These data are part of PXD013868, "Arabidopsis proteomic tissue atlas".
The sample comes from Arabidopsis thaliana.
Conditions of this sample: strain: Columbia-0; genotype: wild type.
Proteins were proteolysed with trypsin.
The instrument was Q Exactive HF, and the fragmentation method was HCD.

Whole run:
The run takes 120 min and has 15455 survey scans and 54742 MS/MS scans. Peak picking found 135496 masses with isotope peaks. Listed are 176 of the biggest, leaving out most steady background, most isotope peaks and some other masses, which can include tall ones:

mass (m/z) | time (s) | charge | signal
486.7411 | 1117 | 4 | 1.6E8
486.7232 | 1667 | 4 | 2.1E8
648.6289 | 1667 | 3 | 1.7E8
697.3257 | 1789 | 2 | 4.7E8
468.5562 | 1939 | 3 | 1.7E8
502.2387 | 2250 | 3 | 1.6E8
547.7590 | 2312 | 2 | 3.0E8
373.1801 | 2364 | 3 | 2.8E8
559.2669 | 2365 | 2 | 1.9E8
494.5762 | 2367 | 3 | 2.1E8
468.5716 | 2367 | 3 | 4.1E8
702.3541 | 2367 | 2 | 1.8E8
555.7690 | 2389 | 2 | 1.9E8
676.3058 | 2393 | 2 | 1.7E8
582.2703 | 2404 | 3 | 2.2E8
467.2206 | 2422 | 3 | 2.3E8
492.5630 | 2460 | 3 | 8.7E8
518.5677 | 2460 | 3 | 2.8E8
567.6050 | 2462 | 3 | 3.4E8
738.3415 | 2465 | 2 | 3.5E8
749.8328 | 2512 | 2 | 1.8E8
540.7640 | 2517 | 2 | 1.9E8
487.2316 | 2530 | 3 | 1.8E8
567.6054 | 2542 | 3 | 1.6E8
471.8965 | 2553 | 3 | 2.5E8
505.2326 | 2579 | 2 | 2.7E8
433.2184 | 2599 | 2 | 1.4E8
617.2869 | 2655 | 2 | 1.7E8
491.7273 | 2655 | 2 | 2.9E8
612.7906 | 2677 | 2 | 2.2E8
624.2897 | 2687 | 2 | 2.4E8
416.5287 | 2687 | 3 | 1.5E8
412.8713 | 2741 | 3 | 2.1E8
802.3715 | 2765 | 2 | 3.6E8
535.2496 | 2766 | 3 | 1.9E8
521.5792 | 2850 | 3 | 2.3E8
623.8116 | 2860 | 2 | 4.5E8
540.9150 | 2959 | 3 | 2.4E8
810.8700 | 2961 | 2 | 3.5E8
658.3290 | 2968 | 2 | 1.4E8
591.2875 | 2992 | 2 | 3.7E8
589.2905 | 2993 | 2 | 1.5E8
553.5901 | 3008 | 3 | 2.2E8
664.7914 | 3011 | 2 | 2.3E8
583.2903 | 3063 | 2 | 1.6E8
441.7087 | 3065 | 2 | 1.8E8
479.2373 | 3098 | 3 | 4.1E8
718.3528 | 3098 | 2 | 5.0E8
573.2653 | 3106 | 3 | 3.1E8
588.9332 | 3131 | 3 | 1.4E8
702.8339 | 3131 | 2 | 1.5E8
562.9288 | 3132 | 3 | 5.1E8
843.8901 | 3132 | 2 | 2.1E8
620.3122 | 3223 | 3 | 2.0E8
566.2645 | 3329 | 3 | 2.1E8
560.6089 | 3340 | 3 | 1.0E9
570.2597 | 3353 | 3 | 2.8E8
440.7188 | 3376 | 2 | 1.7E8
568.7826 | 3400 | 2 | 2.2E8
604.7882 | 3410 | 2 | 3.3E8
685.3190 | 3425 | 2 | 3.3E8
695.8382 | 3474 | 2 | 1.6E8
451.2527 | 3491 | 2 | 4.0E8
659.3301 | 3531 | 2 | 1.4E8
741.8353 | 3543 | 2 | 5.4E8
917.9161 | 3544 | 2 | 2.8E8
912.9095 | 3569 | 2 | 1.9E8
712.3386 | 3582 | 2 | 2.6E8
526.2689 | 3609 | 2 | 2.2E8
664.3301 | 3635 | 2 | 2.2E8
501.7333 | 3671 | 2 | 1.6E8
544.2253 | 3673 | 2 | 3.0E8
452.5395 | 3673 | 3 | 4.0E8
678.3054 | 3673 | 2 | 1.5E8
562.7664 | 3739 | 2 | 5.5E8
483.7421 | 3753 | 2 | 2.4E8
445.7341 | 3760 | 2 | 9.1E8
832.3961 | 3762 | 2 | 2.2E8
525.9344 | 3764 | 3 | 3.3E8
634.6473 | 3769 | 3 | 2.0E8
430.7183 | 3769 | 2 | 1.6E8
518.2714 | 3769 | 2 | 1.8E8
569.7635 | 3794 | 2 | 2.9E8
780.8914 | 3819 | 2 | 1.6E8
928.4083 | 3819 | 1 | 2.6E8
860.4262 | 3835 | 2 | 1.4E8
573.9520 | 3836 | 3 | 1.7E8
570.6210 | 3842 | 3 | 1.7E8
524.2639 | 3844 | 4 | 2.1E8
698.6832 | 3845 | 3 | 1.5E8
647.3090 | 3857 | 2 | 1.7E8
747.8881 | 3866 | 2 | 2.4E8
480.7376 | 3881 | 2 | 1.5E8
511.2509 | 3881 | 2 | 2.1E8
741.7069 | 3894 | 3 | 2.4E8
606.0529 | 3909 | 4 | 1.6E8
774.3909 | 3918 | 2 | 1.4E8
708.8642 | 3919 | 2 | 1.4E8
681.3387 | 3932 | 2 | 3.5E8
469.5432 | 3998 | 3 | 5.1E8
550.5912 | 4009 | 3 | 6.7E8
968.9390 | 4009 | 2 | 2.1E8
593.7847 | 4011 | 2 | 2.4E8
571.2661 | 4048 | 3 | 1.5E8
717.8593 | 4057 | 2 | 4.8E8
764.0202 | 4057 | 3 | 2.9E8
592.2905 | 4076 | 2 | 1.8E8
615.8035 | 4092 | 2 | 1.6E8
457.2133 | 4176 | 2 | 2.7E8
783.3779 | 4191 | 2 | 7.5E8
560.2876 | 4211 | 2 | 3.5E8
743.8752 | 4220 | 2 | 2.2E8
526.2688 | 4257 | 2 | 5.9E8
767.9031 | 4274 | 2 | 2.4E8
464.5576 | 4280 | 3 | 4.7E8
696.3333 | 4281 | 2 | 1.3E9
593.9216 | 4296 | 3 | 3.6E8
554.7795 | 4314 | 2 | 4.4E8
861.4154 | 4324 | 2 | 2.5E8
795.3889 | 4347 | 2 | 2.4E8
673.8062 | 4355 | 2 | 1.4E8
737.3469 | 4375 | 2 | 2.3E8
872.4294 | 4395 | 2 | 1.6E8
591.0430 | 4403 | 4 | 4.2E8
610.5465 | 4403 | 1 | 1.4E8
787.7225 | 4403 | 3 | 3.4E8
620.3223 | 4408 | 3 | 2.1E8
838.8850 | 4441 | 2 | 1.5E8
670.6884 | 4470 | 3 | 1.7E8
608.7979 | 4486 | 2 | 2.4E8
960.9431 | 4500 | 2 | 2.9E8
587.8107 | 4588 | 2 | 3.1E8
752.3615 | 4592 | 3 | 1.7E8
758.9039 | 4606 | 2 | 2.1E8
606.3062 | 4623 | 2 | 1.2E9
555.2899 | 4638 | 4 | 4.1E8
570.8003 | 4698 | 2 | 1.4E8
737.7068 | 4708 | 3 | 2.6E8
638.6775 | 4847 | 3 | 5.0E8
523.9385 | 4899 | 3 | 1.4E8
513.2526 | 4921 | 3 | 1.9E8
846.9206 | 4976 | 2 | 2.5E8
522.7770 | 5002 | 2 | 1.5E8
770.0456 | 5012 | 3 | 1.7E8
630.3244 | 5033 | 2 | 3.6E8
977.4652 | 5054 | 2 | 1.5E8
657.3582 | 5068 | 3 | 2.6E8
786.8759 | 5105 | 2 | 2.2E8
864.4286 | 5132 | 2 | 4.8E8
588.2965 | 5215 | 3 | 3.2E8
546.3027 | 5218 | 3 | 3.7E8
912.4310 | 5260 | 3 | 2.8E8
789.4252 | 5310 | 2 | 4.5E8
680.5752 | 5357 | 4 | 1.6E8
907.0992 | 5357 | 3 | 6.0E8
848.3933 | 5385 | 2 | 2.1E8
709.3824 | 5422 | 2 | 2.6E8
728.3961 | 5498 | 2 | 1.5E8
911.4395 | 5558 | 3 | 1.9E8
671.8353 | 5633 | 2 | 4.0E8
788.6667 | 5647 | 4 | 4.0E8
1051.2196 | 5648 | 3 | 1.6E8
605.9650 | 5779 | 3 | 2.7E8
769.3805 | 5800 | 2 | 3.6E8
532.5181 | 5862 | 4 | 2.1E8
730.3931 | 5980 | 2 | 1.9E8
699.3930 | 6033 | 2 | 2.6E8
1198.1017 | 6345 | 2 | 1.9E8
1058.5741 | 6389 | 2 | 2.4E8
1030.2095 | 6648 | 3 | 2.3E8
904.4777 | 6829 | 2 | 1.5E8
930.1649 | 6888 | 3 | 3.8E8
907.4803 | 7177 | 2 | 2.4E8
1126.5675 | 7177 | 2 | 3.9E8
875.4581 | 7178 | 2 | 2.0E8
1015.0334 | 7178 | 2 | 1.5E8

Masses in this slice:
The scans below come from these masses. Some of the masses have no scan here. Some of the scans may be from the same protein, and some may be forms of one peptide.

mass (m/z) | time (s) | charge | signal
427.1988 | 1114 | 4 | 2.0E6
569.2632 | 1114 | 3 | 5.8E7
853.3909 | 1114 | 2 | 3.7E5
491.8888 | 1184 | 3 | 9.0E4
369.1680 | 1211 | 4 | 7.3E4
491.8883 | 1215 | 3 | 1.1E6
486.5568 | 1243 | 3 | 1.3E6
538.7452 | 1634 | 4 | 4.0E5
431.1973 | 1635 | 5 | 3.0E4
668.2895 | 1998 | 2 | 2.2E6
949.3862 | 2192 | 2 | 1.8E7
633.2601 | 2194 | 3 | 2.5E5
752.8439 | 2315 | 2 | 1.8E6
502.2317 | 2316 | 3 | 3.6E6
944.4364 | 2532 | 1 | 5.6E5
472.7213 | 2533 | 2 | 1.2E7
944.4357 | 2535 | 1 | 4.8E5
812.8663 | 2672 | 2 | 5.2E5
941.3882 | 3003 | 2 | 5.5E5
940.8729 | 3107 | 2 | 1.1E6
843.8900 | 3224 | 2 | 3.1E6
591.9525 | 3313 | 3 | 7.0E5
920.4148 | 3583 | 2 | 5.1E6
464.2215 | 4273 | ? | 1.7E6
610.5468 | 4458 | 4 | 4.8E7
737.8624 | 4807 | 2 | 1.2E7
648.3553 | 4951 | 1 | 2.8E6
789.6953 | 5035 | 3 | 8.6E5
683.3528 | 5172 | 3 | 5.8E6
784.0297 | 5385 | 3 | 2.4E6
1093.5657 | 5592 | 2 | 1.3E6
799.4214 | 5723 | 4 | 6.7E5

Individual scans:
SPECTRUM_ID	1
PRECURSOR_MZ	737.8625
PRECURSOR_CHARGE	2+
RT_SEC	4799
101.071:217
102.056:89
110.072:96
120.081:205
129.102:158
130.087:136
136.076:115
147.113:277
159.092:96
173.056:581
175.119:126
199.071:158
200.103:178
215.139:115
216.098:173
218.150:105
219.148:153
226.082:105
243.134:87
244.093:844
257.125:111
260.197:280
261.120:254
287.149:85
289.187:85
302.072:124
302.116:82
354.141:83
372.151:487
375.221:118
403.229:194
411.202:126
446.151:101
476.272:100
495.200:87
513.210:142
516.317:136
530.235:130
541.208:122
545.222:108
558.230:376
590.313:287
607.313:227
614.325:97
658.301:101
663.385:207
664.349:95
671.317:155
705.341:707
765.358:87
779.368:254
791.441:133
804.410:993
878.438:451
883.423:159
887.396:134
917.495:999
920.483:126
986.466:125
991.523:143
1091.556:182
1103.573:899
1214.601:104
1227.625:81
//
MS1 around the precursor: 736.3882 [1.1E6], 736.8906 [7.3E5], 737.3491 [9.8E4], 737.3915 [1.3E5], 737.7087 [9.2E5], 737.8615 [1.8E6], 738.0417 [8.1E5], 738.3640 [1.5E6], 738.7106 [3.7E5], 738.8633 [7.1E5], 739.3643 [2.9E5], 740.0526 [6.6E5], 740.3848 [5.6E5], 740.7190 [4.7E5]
ID: DGAQWLVDNTDIK [high, 99%]
Protein: Cyclase-like protein 2 (CYCLASE2, Q94JT5)
Marked peaks: 101.071 imm(Q), 129.102 y1-H2O+, 130.087 y1-NH3+, 147.113 y1+, 159.092 imm(W), 173.056 b2+, 200.103 internal AQ, 216.098 a3+, 226.082 b3-H2O+, 244.093 b3+, 257.125 internal GAQ, 260.197 y2+, 354.141 b4-H2O+, 372.151 b4+, 375.221 y3+, 446.151 internal DNTD, 476.272 y4+, 530.235 a5+, 541.208 b5-NH3+, 558.230 b5+, 590.313 y5+, 607.313 y10-H2O++, 671.317 b6+, 705.341 y6+, 804.410 y7+, 917.495 y8+, 1103.573 y9+, 1214.601 y10-NH3+

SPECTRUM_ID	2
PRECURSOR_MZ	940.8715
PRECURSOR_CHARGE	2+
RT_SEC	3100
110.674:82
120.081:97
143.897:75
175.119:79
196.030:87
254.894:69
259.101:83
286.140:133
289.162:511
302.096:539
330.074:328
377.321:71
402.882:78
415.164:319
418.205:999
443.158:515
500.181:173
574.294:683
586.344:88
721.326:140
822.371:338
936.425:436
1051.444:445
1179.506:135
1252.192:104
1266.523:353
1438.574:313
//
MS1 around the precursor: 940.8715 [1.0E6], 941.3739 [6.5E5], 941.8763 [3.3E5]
ID: C(pyrocam)DALGDSQDNTM(ox)GVENR [medium, 70%]
Protein: Probable nucleolar protein 5-1 (NOP5-1, O04658), if the peptide is right
Marked peaks: 175.119 y1+, 286.140 internal LGD, 289.162 y2+, 330.074 b3+, 415.164 a4+, 418.205 y3+, 443.158 b4+, 500.181 b5+, 574.294 y5+, 721.326 y6+, 822.371 y7+, 936.425 y8+, 1051.444 y9+, 1179.506 y10+, 1266.523 y11+, 1438.574 y13+

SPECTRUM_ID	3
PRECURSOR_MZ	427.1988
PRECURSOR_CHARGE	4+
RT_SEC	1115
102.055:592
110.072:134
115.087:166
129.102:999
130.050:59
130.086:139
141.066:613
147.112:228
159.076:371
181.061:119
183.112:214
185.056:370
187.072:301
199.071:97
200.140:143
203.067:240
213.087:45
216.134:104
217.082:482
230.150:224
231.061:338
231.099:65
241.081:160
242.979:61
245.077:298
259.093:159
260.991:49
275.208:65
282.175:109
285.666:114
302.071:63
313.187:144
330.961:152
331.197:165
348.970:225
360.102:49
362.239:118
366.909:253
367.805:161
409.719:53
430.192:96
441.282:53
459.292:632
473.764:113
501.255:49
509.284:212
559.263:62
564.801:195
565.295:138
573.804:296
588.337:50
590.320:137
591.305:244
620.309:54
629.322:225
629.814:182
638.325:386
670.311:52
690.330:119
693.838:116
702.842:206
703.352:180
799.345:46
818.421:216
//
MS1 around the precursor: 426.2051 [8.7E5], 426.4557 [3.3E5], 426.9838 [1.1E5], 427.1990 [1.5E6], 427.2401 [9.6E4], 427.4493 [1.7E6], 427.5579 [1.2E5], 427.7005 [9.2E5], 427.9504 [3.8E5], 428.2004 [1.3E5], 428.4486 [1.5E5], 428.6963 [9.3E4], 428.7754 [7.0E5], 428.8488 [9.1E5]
ID: ADDEEEAKTEEPSKK [high, 99%]
Protein: Probable nucleolar protein 5-1 (NOP5-1, O04658)
Marked peaks: 102.055 imm(E), 129.102 y1-H2O+, 130.086 y1-NH3+, 147.112 y1+, 159.076 a2+, 187.072 b2+, 230.150 y4++, 275.208 y2+, 285.666 y5-H2O++, 313.187 internal PSK, 360.102 internal DDE, 362.239 y3+, 409.719 y7++, 441.282 y4-H2O+, 459.292 y4+, 473.764 y8++, 509.284 y9++, 564.801 y10-H2O++, 565.295 y10-NH3++, 573.804 y10++, 588.337 y5+, 629.322 y11-H2O++, 629.814 y11-NH3++, 638.325 y11++, 693.838 y12-H2O++, 702.842 y12++, 818.421 y7+

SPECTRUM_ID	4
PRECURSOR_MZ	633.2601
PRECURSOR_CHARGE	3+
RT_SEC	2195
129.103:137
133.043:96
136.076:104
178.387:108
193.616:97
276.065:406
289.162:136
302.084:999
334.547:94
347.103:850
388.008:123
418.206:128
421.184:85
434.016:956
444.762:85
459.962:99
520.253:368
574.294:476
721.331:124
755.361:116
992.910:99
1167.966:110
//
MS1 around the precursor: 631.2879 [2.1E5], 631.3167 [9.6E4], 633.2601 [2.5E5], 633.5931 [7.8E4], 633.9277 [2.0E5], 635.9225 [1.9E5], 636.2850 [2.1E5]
ID: C(cam)DALGDSQDNTM(ox)GVENR [fairly high, 90%]
Protein: Probable nucleolar protein 5-1 (NOP5-1, O04658)
Marked peaks: 133.043 a1+, 276.065 b2+, 289.162 y2+, 347.103 b3+, 418.206 y3+, 574.294 y5+, 721.331 y6+

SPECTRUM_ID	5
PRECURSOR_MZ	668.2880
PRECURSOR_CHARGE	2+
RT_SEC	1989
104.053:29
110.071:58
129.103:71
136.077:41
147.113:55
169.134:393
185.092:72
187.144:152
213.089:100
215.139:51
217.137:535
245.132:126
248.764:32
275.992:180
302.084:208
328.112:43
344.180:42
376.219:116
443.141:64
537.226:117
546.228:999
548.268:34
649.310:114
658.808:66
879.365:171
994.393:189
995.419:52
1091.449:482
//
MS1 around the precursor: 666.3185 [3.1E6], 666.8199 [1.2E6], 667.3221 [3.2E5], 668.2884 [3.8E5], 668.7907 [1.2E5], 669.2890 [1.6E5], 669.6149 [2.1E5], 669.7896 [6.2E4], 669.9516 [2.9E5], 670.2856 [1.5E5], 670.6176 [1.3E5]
ID: LMPDDDTGDGATK [high, 99%]
Protein: PTI1-like tyrosine-protein kinase At3g15890 (At3g15890, Q9LSC2)
Marked peaks: 104.053 imm(M), 129.103 y1-H2O+, 147.113 y1+, 185.092 internal PD-CO, 213.089 internal PD, 217.137 a2+, 245.132 b2+, 328.112 internal PDD, 376.219 y4+, 443.141 internal PDDD, 537.226 y11-H2O++, 546.228 y11++, 548.268 y6+, 649.310 y7+, 879.365 y9+, 994.393 y10+, 1091.449 y11+

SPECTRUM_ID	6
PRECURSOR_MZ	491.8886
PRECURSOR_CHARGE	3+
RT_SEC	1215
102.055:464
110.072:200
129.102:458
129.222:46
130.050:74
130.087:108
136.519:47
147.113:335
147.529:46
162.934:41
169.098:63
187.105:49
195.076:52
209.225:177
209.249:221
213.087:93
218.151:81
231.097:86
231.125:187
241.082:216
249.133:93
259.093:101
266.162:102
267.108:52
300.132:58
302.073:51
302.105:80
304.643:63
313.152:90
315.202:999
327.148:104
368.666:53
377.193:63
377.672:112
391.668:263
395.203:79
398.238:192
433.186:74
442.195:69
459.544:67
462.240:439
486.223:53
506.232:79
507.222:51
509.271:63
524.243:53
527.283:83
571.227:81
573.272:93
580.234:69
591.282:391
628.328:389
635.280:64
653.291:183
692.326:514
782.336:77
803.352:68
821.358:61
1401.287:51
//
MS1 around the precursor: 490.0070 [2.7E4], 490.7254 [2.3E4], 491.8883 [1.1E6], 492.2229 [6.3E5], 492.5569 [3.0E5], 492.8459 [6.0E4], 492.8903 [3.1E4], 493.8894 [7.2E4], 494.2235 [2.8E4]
ID: KHEEEETEM(ox)PAK [high, 99%]
Protein: Probable nucleolar protein 5-1 (NOP5-1, O04658)
Marked peaks: 102.055 imm(E), 110.072 imm(H), 129.102 y1-H2O+, 130.087 y1-NH3+, 147.113 y1+, 169.098 internal PA, 213.087 internal ET-H2O, 218.151 y2+, 231.097 internal ET, 241.082 internal EE-H2O, 249.133 b2-NH3+, 259.093 internal EE, 266.162 b2+, 267.108 internal HE, 315.202 y3+, 327.148 b5++, 377.193 b3-H2O+, 391.668 b6++, 395.203 b3+, 398.238 y4-CH4SO+, 433.186 b7-H2O++, 442.195 b7++, 462.240 y4+, 506.232 b4-H2O+, 507.222 b4-NH3+, 524.243 b4+, 527.283 y5-CH4SO+, 571.227 b9-H2O++, 573.272 y5-H2O+, 580.234 b9++, 591.282 y5+, 628.328 y6-CH4SO+, 635.280 b5-H2O+, 653.291 b5+, 692.326 y6+, 782.336 b6+, 803.352 y7-H2O+

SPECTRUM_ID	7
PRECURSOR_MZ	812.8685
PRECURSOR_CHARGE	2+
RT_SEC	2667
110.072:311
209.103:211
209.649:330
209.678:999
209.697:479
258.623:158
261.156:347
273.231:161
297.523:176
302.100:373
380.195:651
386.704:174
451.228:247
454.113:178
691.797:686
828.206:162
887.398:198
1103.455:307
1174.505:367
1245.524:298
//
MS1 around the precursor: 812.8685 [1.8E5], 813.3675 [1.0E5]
ID: ELHAATN(deam)SFNYDNK [medium, 80%] or ELHAATNSFN(deam)YDNK [very low, 5%]
Protein: PTI1-like tyrosine-protein kinase At3g15890 (At3g15890, Q9LSC2)
Marked peaks (top candidate): 110.072 imm(H), 209.103 internal HA, 261.156 y2+, 380.195 b3+, 451.228 b4+, 691.797 y12++, 887.398 y7+, 1103.455 y9+, 1174.505 y10+, 1245.524 y11+

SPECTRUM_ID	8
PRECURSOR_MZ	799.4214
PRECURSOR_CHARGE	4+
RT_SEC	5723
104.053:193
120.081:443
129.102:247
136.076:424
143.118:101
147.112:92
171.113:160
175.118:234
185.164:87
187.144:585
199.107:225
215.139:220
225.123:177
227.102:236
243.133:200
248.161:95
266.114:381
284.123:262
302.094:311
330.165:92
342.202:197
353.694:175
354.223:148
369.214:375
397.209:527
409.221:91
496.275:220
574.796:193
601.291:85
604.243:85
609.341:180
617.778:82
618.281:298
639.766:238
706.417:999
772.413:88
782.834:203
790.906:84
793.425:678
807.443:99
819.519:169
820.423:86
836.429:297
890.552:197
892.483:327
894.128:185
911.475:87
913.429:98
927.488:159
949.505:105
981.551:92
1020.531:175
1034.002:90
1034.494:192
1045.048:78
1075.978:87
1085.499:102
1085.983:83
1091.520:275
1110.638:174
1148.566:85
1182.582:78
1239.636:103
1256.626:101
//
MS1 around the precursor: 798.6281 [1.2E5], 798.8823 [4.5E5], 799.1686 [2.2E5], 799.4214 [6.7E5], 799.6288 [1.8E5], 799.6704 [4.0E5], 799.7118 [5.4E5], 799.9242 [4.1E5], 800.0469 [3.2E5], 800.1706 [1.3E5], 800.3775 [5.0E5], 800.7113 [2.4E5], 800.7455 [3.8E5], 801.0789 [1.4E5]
ID: not identified

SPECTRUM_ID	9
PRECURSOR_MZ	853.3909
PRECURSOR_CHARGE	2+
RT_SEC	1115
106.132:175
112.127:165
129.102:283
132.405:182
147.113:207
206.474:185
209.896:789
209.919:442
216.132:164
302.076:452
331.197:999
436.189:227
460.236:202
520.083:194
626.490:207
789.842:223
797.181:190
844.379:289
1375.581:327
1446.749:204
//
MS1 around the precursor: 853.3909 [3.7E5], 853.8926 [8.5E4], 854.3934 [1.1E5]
ID: KADDEEEAKTEEPSK [low, 60%]
Protein: Probable nucleolar protein 5-1 (NOP5-1, O04658), if the peptide is right
Marked peaks: 129.102 y1-H2O+, 147.113 y1+, 216.132 y2-H2O+, 331.197 y3+, 460.236 y4+, 844.379 precursor-H2O++, 1375.581 b12+

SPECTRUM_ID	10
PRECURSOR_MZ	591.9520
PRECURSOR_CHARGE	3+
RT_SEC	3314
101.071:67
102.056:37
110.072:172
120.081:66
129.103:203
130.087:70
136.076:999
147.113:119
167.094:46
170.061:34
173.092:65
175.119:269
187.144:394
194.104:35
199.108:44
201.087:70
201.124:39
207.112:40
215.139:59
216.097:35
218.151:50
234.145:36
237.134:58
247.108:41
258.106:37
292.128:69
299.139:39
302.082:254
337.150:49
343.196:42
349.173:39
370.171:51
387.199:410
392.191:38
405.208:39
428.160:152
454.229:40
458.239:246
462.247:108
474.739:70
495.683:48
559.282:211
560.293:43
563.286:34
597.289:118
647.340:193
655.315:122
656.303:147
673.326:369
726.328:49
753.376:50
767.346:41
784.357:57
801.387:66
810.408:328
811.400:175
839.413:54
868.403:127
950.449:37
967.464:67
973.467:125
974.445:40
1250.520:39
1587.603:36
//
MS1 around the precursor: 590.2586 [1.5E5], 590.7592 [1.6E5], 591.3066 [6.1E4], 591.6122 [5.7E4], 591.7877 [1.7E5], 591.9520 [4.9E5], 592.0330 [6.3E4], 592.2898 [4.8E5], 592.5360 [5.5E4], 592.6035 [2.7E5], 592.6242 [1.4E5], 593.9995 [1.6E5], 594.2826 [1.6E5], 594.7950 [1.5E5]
ID: KFEELYYQNTAPDR [high, 99%]
Protein: Guanine nucleotide-binding protein alpha-1 subunit (GPA1, P18064)
Marked peaks: 101.071 imm(Q), 102.056 imm(E), 120.081 imm(F), 136.076 imm(Y), 173.092 internal TA, 175.119 y1+, 194.104 y3++, 216.097 internal NT, 292.128 internal YQ, 370.171 y3-NH3+, 387.199 y3+, 392.191 y7-H2O++, 458.239 y4+, 559.282 y5+, 647.340 b5+, 655.315 y6-H2O+, 656.303 y6-NH3+, 673.326 y6+, 784.357 y7-NH3+, 801.387 y7+, 810.408 b6+, 973.467 b7+

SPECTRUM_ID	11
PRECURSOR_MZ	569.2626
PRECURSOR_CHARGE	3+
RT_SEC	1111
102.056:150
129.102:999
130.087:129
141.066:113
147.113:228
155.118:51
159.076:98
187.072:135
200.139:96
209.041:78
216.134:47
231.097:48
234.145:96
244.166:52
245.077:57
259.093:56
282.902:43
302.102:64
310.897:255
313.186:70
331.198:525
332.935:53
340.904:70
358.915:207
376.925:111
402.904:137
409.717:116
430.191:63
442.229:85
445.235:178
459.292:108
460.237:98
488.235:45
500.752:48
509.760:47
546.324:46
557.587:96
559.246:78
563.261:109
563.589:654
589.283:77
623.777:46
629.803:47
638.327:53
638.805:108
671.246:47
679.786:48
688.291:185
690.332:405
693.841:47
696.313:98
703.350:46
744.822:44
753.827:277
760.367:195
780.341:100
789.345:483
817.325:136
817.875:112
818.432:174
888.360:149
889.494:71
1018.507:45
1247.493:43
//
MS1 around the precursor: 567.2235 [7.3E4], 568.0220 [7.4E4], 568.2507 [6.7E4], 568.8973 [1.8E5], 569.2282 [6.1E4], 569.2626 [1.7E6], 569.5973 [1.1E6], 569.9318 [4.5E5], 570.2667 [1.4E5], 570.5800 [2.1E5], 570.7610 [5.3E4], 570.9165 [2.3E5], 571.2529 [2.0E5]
ID: KADDEEEAKTEEPSK [high, 99%]
Protein: Probable nucleolar protein 5-1 (NOP5-1, O04658)
Marked peaks: 102.056 imm(E), 129.102 y1-H2O+, 130.087 y1-NH3+, 147.113 y1+, 159.076 internal AD-CO, 187.072 internal AD, 200.139 b2+, 216.134 y2-H2O+, 231.097 internal TE, 234.145 y2+, 245.077 internal DE, 259.093 internal EE, 313.186 y3-H2O+, 331.198 y3+, 409.717 y7++, 430.191 b4+, 442.229 y4-H2O+, 445.235 y8++, 460.237 y4+, 488.235 internal KTEE, 500.752 y9-H2O++, 509.760 y9++, 563.261 precursor-H2O+++, 563.589 precursor-NH3+++, 589.283 y5+, 623.777 b11++, 638.805 y11++, 671.246 b6-NH3+, 679.786 b12-NH3++, 690.332 y6+, 696.313 y12++, 744.822 y13-H2O++, 753.827 y13++, 780.341 b14++, 789.345 y14++, 817.325 b7+, 818.432 y7+, 888.360 b8+, 1018.507 y9+

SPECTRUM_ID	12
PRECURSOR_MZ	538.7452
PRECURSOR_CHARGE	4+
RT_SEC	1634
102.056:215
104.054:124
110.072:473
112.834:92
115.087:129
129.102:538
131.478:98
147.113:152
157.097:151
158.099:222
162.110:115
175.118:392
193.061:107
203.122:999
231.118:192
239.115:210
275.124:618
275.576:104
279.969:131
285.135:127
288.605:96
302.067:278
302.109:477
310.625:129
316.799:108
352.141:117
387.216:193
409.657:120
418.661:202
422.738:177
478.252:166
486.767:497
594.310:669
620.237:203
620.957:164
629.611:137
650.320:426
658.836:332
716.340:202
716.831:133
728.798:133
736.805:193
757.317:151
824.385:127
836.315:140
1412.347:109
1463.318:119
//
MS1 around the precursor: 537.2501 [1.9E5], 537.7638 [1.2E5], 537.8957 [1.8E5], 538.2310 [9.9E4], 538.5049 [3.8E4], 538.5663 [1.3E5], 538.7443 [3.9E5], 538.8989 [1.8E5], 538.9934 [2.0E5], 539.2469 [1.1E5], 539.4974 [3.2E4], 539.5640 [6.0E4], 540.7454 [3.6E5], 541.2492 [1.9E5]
ID: HHTEDTDENTQAAEIERR [high, 99%]
Protein: Guanine nucleotide-binding protein alpha-1 subunit (GPA1, P18064)
Marked peaks: 102.056 imm(E), 110.072 imm(H), 175.118 y1+, 239.115 internal HT, 275.124 b2+, 310.625 b5++, 352.141 b6-H2O++, 387.216 y6++, 409.657 b7-H2O++, 418.661 b7++, 422.738 y7++, 478.252 y8-NH3++, 486.767 y8++, 594.310 y10++, 620.237 b5+, 650.320 y11-NH3++, 658.836 y11++, 716.340 y12++, 824.385 y14++, 836.315 b7+

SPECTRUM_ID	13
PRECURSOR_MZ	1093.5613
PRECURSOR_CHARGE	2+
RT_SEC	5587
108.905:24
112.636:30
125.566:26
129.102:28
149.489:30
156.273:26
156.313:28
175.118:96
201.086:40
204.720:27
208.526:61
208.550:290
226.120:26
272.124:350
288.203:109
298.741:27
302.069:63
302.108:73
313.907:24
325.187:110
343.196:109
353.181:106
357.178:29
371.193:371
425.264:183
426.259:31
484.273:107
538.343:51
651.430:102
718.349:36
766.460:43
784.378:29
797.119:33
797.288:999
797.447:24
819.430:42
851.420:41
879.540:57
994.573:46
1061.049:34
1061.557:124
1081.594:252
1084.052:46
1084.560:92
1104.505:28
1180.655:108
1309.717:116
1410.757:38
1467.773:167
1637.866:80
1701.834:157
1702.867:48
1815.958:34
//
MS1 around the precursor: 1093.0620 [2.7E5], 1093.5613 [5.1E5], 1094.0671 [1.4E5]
ID: EAAVISM(ox)GTEVSDLDLLHIR selected as M+1 [high, 99%]
Protein: Probable nucleolar protein 5-1 (NOP5-1, O04658)
Marked peaks: 175.118 y1+, 201.086 b2+, 272.124 b3+, 288.203 y2+, 343.196 a4+, 353.181 b4-H2O+, 371.193 b4+, 425.264 y3+, 484.273 b5+, 538.343 y4+, 651.430 y5+, 718.349 b7+, 766.460 y6+, 819.430 y15-CH4SO++, 851.420 y15++, 879.540 y7+, 994.573 y8+, 1081.594 y9+, 1084.052 precursor-H2O++, 1084.560 precursor-NH3++, 1104.505 b11+, 1180.655 y10+, 1309.717 y11+, 1410.757 y12+, 1467.773 y13+, 1701.834 y15+

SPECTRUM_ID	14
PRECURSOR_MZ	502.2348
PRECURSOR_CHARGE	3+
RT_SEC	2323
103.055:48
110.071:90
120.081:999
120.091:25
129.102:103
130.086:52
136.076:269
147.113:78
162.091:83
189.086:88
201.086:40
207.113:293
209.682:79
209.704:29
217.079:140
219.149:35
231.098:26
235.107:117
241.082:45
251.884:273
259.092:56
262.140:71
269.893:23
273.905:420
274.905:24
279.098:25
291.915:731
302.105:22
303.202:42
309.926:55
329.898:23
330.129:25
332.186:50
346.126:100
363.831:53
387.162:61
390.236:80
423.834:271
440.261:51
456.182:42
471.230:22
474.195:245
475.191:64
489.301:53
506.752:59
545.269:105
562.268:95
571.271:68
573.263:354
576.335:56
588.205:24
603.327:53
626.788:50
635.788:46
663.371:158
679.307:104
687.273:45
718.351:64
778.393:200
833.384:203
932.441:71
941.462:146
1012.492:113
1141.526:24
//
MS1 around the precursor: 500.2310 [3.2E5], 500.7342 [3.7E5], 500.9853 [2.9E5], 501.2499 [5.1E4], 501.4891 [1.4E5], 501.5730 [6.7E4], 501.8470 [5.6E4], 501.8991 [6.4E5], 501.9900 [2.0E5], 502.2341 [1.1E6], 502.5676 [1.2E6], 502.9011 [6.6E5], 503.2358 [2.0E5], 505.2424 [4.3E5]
ID: FSEEAYDSSVKDK [fairly high, 90%]
Protein: DNA polymerase II subunit B3-1 (DPB3-1, Q9LN09)
Marked peaks: 120.081 imm(F), 129.102 y1-H2O+, 130.086 y1-NH3+, 136.076 imm(Y), 147.113 y1+, 189.086 internal SE-CO, 201.086 internal EA, 207.113 a2+, 217.079 internal SE, 231.098 internal EE-CO, 235.107 b2+, 241.082 internal EE-H2O, 259.092 internal EE, 262.140 y2+, 279.098 internal YD, 330.129 internal EEA, 332.186 y6++, 346.126 internal SEE, 390.236 y3+, 471.230 y8++, 489.301 y4+, 506.752 y9++, 562.268 y10-H2O++, 571.271 y10++, 576.335 y5+, 626.788 y11-H2O++, 635.788 y11++, 663.371 y6+, 679.307 y12++, 778.393 y7+, 941.462 y8+, 1012.492 y9+, 1141.526 y10+
Probable second peptide in the scan: RDDSVVDDYHGVK, 3+, precursor 502.24. Ions: 303.202 y3+, 387.162 b3+, 440.261 y4+, 474.195 b4+, 573.263 b5+, 603.327 y5+, 718.351 y6+, 932.441 y8+

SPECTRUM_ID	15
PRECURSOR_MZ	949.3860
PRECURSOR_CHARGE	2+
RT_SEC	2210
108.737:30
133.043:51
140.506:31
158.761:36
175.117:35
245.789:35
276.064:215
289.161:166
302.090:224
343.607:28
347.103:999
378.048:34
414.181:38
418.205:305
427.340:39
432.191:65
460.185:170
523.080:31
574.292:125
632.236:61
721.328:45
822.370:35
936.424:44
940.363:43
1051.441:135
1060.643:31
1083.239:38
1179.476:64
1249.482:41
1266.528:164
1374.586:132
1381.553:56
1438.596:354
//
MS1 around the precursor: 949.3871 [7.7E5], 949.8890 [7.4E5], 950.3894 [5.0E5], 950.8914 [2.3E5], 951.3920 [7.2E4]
Same neutral mass as scan 4, at another charge and at about the same time. Shared peaks include that scan's b2+, b3+, y2+, y3+, y5+ and y6+.
ID: C(cam)DALGDSQDNTM(ox)GVENR [high, 99%]
Protein: Probable nucleolar protein 5-1 (NOP5-1, O04658)
Marked peaks: 133.043 a1+, 175.117 y1+, 276.064 b2+, 289.161 y2+, 347.103 b3+, 418.205 y3+, 432.191 a4+, 460.185 b4+, 574.292 y5+, 632.236 b6+, 721.328 y6+, 822.370 y7+, 936.424 y8+, 940.363 precursor-H2O++, 1051.441 y9+, 1266.528 y11+, 1374.586 y13-CH4SO+, 1381.553 y12+, 1438.596 y13+

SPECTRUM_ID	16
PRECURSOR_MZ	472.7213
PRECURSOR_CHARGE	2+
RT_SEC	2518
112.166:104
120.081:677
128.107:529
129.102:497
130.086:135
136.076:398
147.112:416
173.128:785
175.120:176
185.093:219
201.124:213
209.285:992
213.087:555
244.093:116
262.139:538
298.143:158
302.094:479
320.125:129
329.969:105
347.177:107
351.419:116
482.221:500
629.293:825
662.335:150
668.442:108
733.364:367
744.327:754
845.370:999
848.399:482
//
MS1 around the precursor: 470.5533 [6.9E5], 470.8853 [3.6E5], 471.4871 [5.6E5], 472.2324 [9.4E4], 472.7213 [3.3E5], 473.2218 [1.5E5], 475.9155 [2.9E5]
ID: VTDFGYDK [high, 99%]
Protein: a variant or close relative of PTI1-like tyrosine-protein kinase At3g15890 (At3g15890, Q9LSC2)
Marked peaks: 120.081 imm(F), 129.102 y1-H2O+, 130.086 y1-NH3+, 136.076 imm(Y), 147.112 y1+, 173.128 a2+, 201.124 b2+, 262.139 y2+, 298.143 b3-H2O+, 320.125 internal DFG, 482.221 y4+, 629.293 y5+, 744.327 y6+, 845.370 y7+

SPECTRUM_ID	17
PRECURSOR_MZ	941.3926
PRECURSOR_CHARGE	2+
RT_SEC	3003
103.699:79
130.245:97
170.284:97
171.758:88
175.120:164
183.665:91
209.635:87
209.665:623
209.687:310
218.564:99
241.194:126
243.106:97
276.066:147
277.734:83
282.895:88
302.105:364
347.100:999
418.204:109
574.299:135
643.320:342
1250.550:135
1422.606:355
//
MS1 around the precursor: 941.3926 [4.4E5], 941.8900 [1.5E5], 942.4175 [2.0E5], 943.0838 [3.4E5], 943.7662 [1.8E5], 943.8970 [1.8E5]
Against scan 15, the neutral mass is about 15.99 Da lighter. Recurring here: scan 15's b2+, b3+, y1+, y3+ and y5+. Moved by the same mass: scan 15's y11+ to 1250.550, y13+ to 1422.606.
ID: C(cam)DALGDSQDNTMGVENR [fairly high, 90%]
Protein: Probable nucleolar protein 5-1 (NOP5-1, O04658)
Marked peaks: 175.120 y1+, 276.066 b2+, 347.100 b3+, 418.204 y3+, 574.299 y5+, 1250.550 y11+, 1422.606 y13+

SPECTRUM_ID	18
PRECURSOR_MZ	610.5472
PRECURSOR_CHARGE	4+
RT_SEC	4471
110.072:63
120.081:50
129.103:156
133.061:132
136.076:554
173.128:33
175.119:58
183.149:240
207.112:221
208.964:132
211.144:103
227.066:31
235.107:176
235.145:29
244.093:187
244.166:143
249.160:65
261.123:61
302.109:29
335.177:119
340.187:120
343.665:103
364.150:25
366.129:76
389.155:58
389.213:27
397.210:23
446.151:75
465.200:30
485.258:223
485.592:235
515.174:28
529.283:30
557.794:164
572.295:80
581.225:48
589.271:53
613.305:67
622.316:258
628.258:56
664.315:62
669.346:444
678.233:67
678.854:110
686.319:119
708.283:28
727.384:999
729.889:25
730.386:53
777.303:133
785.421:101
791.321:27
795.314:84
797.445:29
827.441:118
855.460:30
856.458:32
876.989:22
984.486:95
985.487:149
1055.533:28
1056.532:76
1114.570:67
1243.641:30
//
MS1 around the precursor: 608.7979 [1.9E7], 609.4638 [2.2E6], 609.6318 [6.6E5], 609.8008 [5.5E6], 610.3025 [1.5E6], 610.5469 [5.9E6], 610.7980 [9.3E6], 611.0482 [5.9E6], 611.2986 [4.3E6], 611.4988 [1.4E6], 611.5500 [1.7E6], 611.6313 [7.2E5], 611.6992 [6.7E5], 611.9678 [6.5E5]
ID: not identified

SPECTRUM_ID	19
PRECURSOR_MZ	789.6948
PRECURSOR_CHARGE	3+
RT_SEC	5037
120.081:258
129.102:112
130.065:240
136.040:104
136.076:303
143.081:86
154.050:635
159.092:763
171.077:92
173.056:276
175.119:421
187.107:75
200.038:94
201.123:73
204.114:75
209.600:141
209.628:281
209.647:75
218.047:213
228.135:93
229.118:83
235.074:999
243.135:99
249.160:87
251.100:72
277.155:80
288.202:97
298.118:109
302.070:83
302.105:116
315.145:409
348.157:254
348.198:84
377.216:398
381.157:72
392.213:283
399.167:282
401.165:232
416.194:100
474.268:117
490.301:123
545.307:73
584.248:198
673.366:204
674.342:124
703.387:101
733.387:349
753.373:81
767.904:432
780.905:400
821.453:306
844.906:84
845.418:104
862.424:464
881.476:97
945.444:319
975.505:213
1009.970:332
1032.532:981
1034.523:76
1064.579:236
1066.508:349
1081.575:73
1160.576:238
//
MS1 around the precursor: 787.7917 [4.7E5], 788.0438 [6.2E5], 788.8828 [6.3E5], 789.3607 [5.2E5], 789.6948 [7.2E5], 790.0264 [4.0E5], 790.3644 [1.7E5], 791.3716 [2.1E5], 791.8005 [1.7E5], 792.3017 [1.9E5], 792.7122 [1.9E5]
ID: SM(ox)IESNSFEDESIKDFVTGSK selected as M+1 [fairly high, 90%]
Protein: RB1-inducible coiled-coil protein (TRM26, F4INJ6)
Marked peaks: 120.081 imm(F), 129.102 y1-H2O+, 171.077 b2-CH4SO+, 235.074 b2+, 348.157 b3+, 392.213 y4+, 753.373 y7+, 844.906 y15++, 881.476 y8+, 945.444 y17++, 1009.970 y18++, 1064.579 y10-NH3+, 1066.508 y19++, 1081.575 y10+

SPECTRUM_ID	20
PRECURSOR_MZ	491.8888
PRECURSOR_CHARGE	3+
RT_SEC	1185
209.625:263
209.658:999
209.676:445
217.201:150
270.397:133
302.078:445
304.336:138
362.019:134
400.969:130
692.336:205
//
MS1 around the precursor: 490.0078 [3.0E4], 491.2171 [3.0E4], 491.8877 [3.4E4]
ID: KHEEEETEM(ox)PAK [low, 60%]
Protein: Probable nucleolar protein 5-1 (NOP5-1, O04658), if the peptide is right
Marked peaks: 692.336 y6+

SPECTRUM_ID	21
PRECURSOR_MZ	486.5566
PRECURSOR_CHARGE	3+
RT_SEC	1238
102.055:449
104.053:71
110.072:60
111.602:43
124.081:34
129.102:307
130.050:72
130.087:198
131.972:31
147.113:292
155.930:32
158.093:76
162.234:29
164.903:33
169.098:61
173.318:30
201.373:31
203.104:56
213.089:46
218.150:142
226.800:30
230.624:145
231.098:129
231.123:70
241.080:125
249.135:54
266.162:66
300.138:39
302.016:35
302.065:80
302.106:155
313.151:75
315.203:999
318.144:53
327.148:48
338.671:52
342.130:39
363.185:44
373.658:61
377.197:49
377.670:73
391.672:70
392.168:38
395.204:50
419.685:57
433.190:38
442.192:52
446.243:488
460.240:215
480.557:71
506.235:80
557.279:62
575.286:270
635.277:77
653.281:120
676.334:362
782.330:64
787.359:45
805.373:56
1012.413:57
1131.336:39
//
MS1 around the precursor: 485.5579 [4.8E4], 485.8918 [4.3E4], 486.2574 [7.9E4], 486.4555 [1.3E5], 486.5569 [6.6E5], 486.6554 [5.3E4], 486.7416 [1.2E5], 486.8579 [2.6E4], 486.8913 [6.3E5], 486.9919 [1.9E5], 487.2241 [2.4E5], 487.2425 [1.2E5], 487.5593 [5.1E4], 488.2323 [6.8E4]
Relative to scan 6, the neutral mass is about 16.00 Da lighter. Shared peaks include scan 6's b5+, b5++, b6+, b6++, b7++, y1+, y2+ and y3+. Moved by the same mass: scan 6's y4+ to 446.243, y5+ to 575.286, y6+ to 676.334.
ID: KHEEEETEMPAK [high, 99%]
Protein: Probable nucleolar protein 5-1 (NOP5-1, O04658)
Marked peaks: 102.055 imm(E), 104.053 imm(M), 110.072 imm(H), 129.102 y1-H2O+, 130.087 y1-NH3+, 147.113 y1+, 169.098 internal PA, 203.104 internal ET-CO, 213.089 internal ET-H2O, 218.150 y2+, 231.098 internal ET, 249.135 b2-NH3+, 266.162 b2+, 300.138 internal MPA, 315.203 y3+, 318.144 b5-H2O++, 327.148 b5++, 338.671 y6++, 377.197 b3-H2O+, 391.672 b6++, 395.204 b3+, 433.190 b7-H2O++, 442.192 b7++, 446.243 y4+, 480.557 precursor-H2O+++, 506.235 b4-H2O+, 557.279 y5-H2O+, 575.286 y5+, 635.277 b5-H2O+, 653.281 b5+, 676.334 y6+, 782.330 b6+, 787.359 y7-H2O+, 805.373 y7+, 1012.413 b8+

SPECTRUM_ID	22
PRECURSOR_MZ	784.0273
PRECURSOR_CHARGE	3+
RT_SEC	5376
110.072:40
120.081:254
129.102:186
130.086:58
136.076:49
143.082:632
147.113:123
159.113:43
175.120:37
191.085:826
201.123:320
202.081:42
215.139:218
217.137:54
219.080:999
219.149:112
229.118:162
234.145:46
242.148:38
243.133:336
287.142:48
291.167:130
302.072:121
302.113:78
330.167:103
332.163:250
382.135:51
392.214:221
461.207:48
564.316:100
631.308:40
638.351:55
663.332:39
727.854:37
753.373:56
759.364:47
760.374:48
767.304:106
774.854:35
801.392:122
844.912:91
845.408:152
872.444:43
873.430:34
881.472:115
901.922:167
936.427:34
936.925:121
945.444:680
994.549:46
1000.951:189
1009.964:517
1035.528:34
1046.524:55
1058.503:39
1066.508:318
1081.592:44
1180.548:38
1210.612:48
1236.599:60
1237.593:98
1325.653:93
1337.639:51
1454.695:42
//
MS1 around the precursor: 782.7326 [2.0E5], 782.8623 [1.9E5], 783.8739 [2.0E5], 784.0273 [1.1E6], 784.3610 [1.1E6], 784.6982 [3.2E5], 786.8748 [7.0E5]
ID: SMIESNSFEDESIKDFVTGSK [high, 99%]
Protein: RB1-inducible coiled-coil protein (TRM26, F4INJ6)
Marked peaks: 120.081 imm(F), 129.102 y1-H2O+, 130.086 y1-NH3+, 147.113 y1+, 191.085 a2+, 201.123 internal SI, 202.081 internal SN, 215.139 internal IE-CO, 219.080 b2+, 234.145 y2+, 243.133 internal IE, 291.167 y3+, 330.167 internal IES, 332.163 b3+, 392.214 y4+, 461.207 b4+, 638.351 y6+, 663.332 y12++, 727.854 y13++, 753.373 y7+, 801.392 y14++, 844.912 y15++, 845.408 y15++ isotope, 881.472 y8+, 901.922 y16++, 936.427 y17-H2O++, 936.925 y17-NH3++, 945.444 y17++, 994.549 y9+, 1000.951 y18-H2O++, 1009.964 y18++, 1066.508 y19++, 1081.592 y10+, 1325.653 y12+, 1454.695 y13+

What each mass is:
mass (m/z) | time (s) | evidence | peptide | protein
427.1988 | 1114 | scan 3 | ADDEEEAKTEEPSKK | NOP5-1
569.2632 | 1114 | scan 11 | KADDEEEAKTEEPSK | NOP5-1
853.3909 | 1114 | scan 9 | KADDEEEAKTEEPSK (uncertain) | NOP5-1, if the peptide is right
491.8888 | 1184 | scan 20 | KHEEEETEM(ox)PAK (uncertain) | NOP5-1, if the peptide is right
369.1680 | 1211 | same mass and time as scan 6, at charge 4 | KHEEEETEM(ox)PAK | NOP5-1
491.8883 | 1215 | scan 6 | KHEEEETEM(ox)PAK | NOP5-1
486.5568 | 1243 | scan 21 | KHEEEETEMPAK | NOP5-1
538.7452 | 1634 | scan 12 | HHTEDTDENTQAAEIERR | GPA1
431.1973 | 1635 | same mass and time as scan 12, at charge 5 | HHTEDTDENTQAAEIERR | GPA1
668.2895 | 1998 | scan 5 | LMPDDDTGDGATK | At3g15890
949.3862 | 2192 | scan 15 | C(cam)DALGDSQDNTM(ox)GVENR | NOP5-1
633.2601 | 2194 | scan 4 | C(cam)DALGDSQDNTM(ox)GVENR | NOP5-1
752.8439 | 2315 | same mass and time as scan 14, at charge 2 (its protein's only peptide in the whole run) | FSEEAYDSSVKDK | DPB3-1 (rests on one peptide)
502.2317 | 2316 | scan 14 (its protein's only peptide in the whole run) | FSEEAYDSSVKDK | DPB3-1 (rests on one peptide)
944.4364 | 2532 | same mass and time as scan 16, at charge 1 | VTDFGYDK | a variant or close relative of At3g15890
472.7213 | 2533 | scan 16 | VTDFGYDK | a variant or close relative of At3g15890
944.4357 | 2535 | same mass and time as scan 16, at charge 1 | VTDFGYDK | a variant or close relative of At3g15890
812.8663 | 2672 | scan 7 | ELHAATN(deam)SFNYDNK (site uncertain) | At3g15890
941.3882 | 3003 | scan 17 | C(cam)DALGDSQDNTMGVENR | NOP5-1
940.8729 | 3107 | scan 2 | C(pyrocam)DALGDSQDNTM(ox)GVENR (uncertain) | NOP5-1, if the peptide is right
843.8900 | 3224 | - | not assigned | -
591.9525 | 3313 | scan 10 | KFEELYYQNTAPDR | GPA1
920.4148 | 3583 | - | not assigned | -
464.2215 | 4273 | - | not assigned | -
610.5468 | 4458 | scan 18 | not assigned | -
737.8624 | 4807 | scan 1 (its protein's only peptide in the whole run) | DGAQWLVDNTDIK | CYCLASE2 (rests on one peptide)
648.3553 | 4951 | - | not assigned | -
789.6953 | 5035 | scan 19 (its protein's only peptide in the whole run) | SM(ox)IESNSFEDESIKDFVTGSK selected as M+1 | TRM26 (rests on one peptide)
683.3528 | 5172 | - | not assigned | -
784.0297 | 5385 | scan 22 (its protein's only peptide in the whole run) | SMIESNSFEDESIKDFVTGSK | TRM26 (rests on one peptide)
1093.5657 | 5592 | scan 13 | EAAVISM(ox)GTEVSDLDLLHIR selected as M+1 | NOP5-1
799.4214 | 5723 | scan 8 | not assigned | -

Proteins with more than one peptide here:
- Scans 3, 4, 6, 11, 13, 15, 17 and 21: 5 peptides of Probable nucleolar protein 5-1 (NOP5-1, O04658). These scans cover residues 234-253, 370-386, 465-480 and 507-518 of its 533 residues. Scans 2, 9 and 20 may belong here too.
- Scans 5, 7 and 16: 3 peptides of PTI1-like tyrosine-protein kinase At3g15890 (At3g15890, Q9LSC2) or of its close relatives.
- Scans 10 and 12: 2 peptides of Guanine nucleotide-binding protein alpha-1 subunit (GPA1, P18064). These scans cover residues 10-27 and 330-343 of its 383 residues.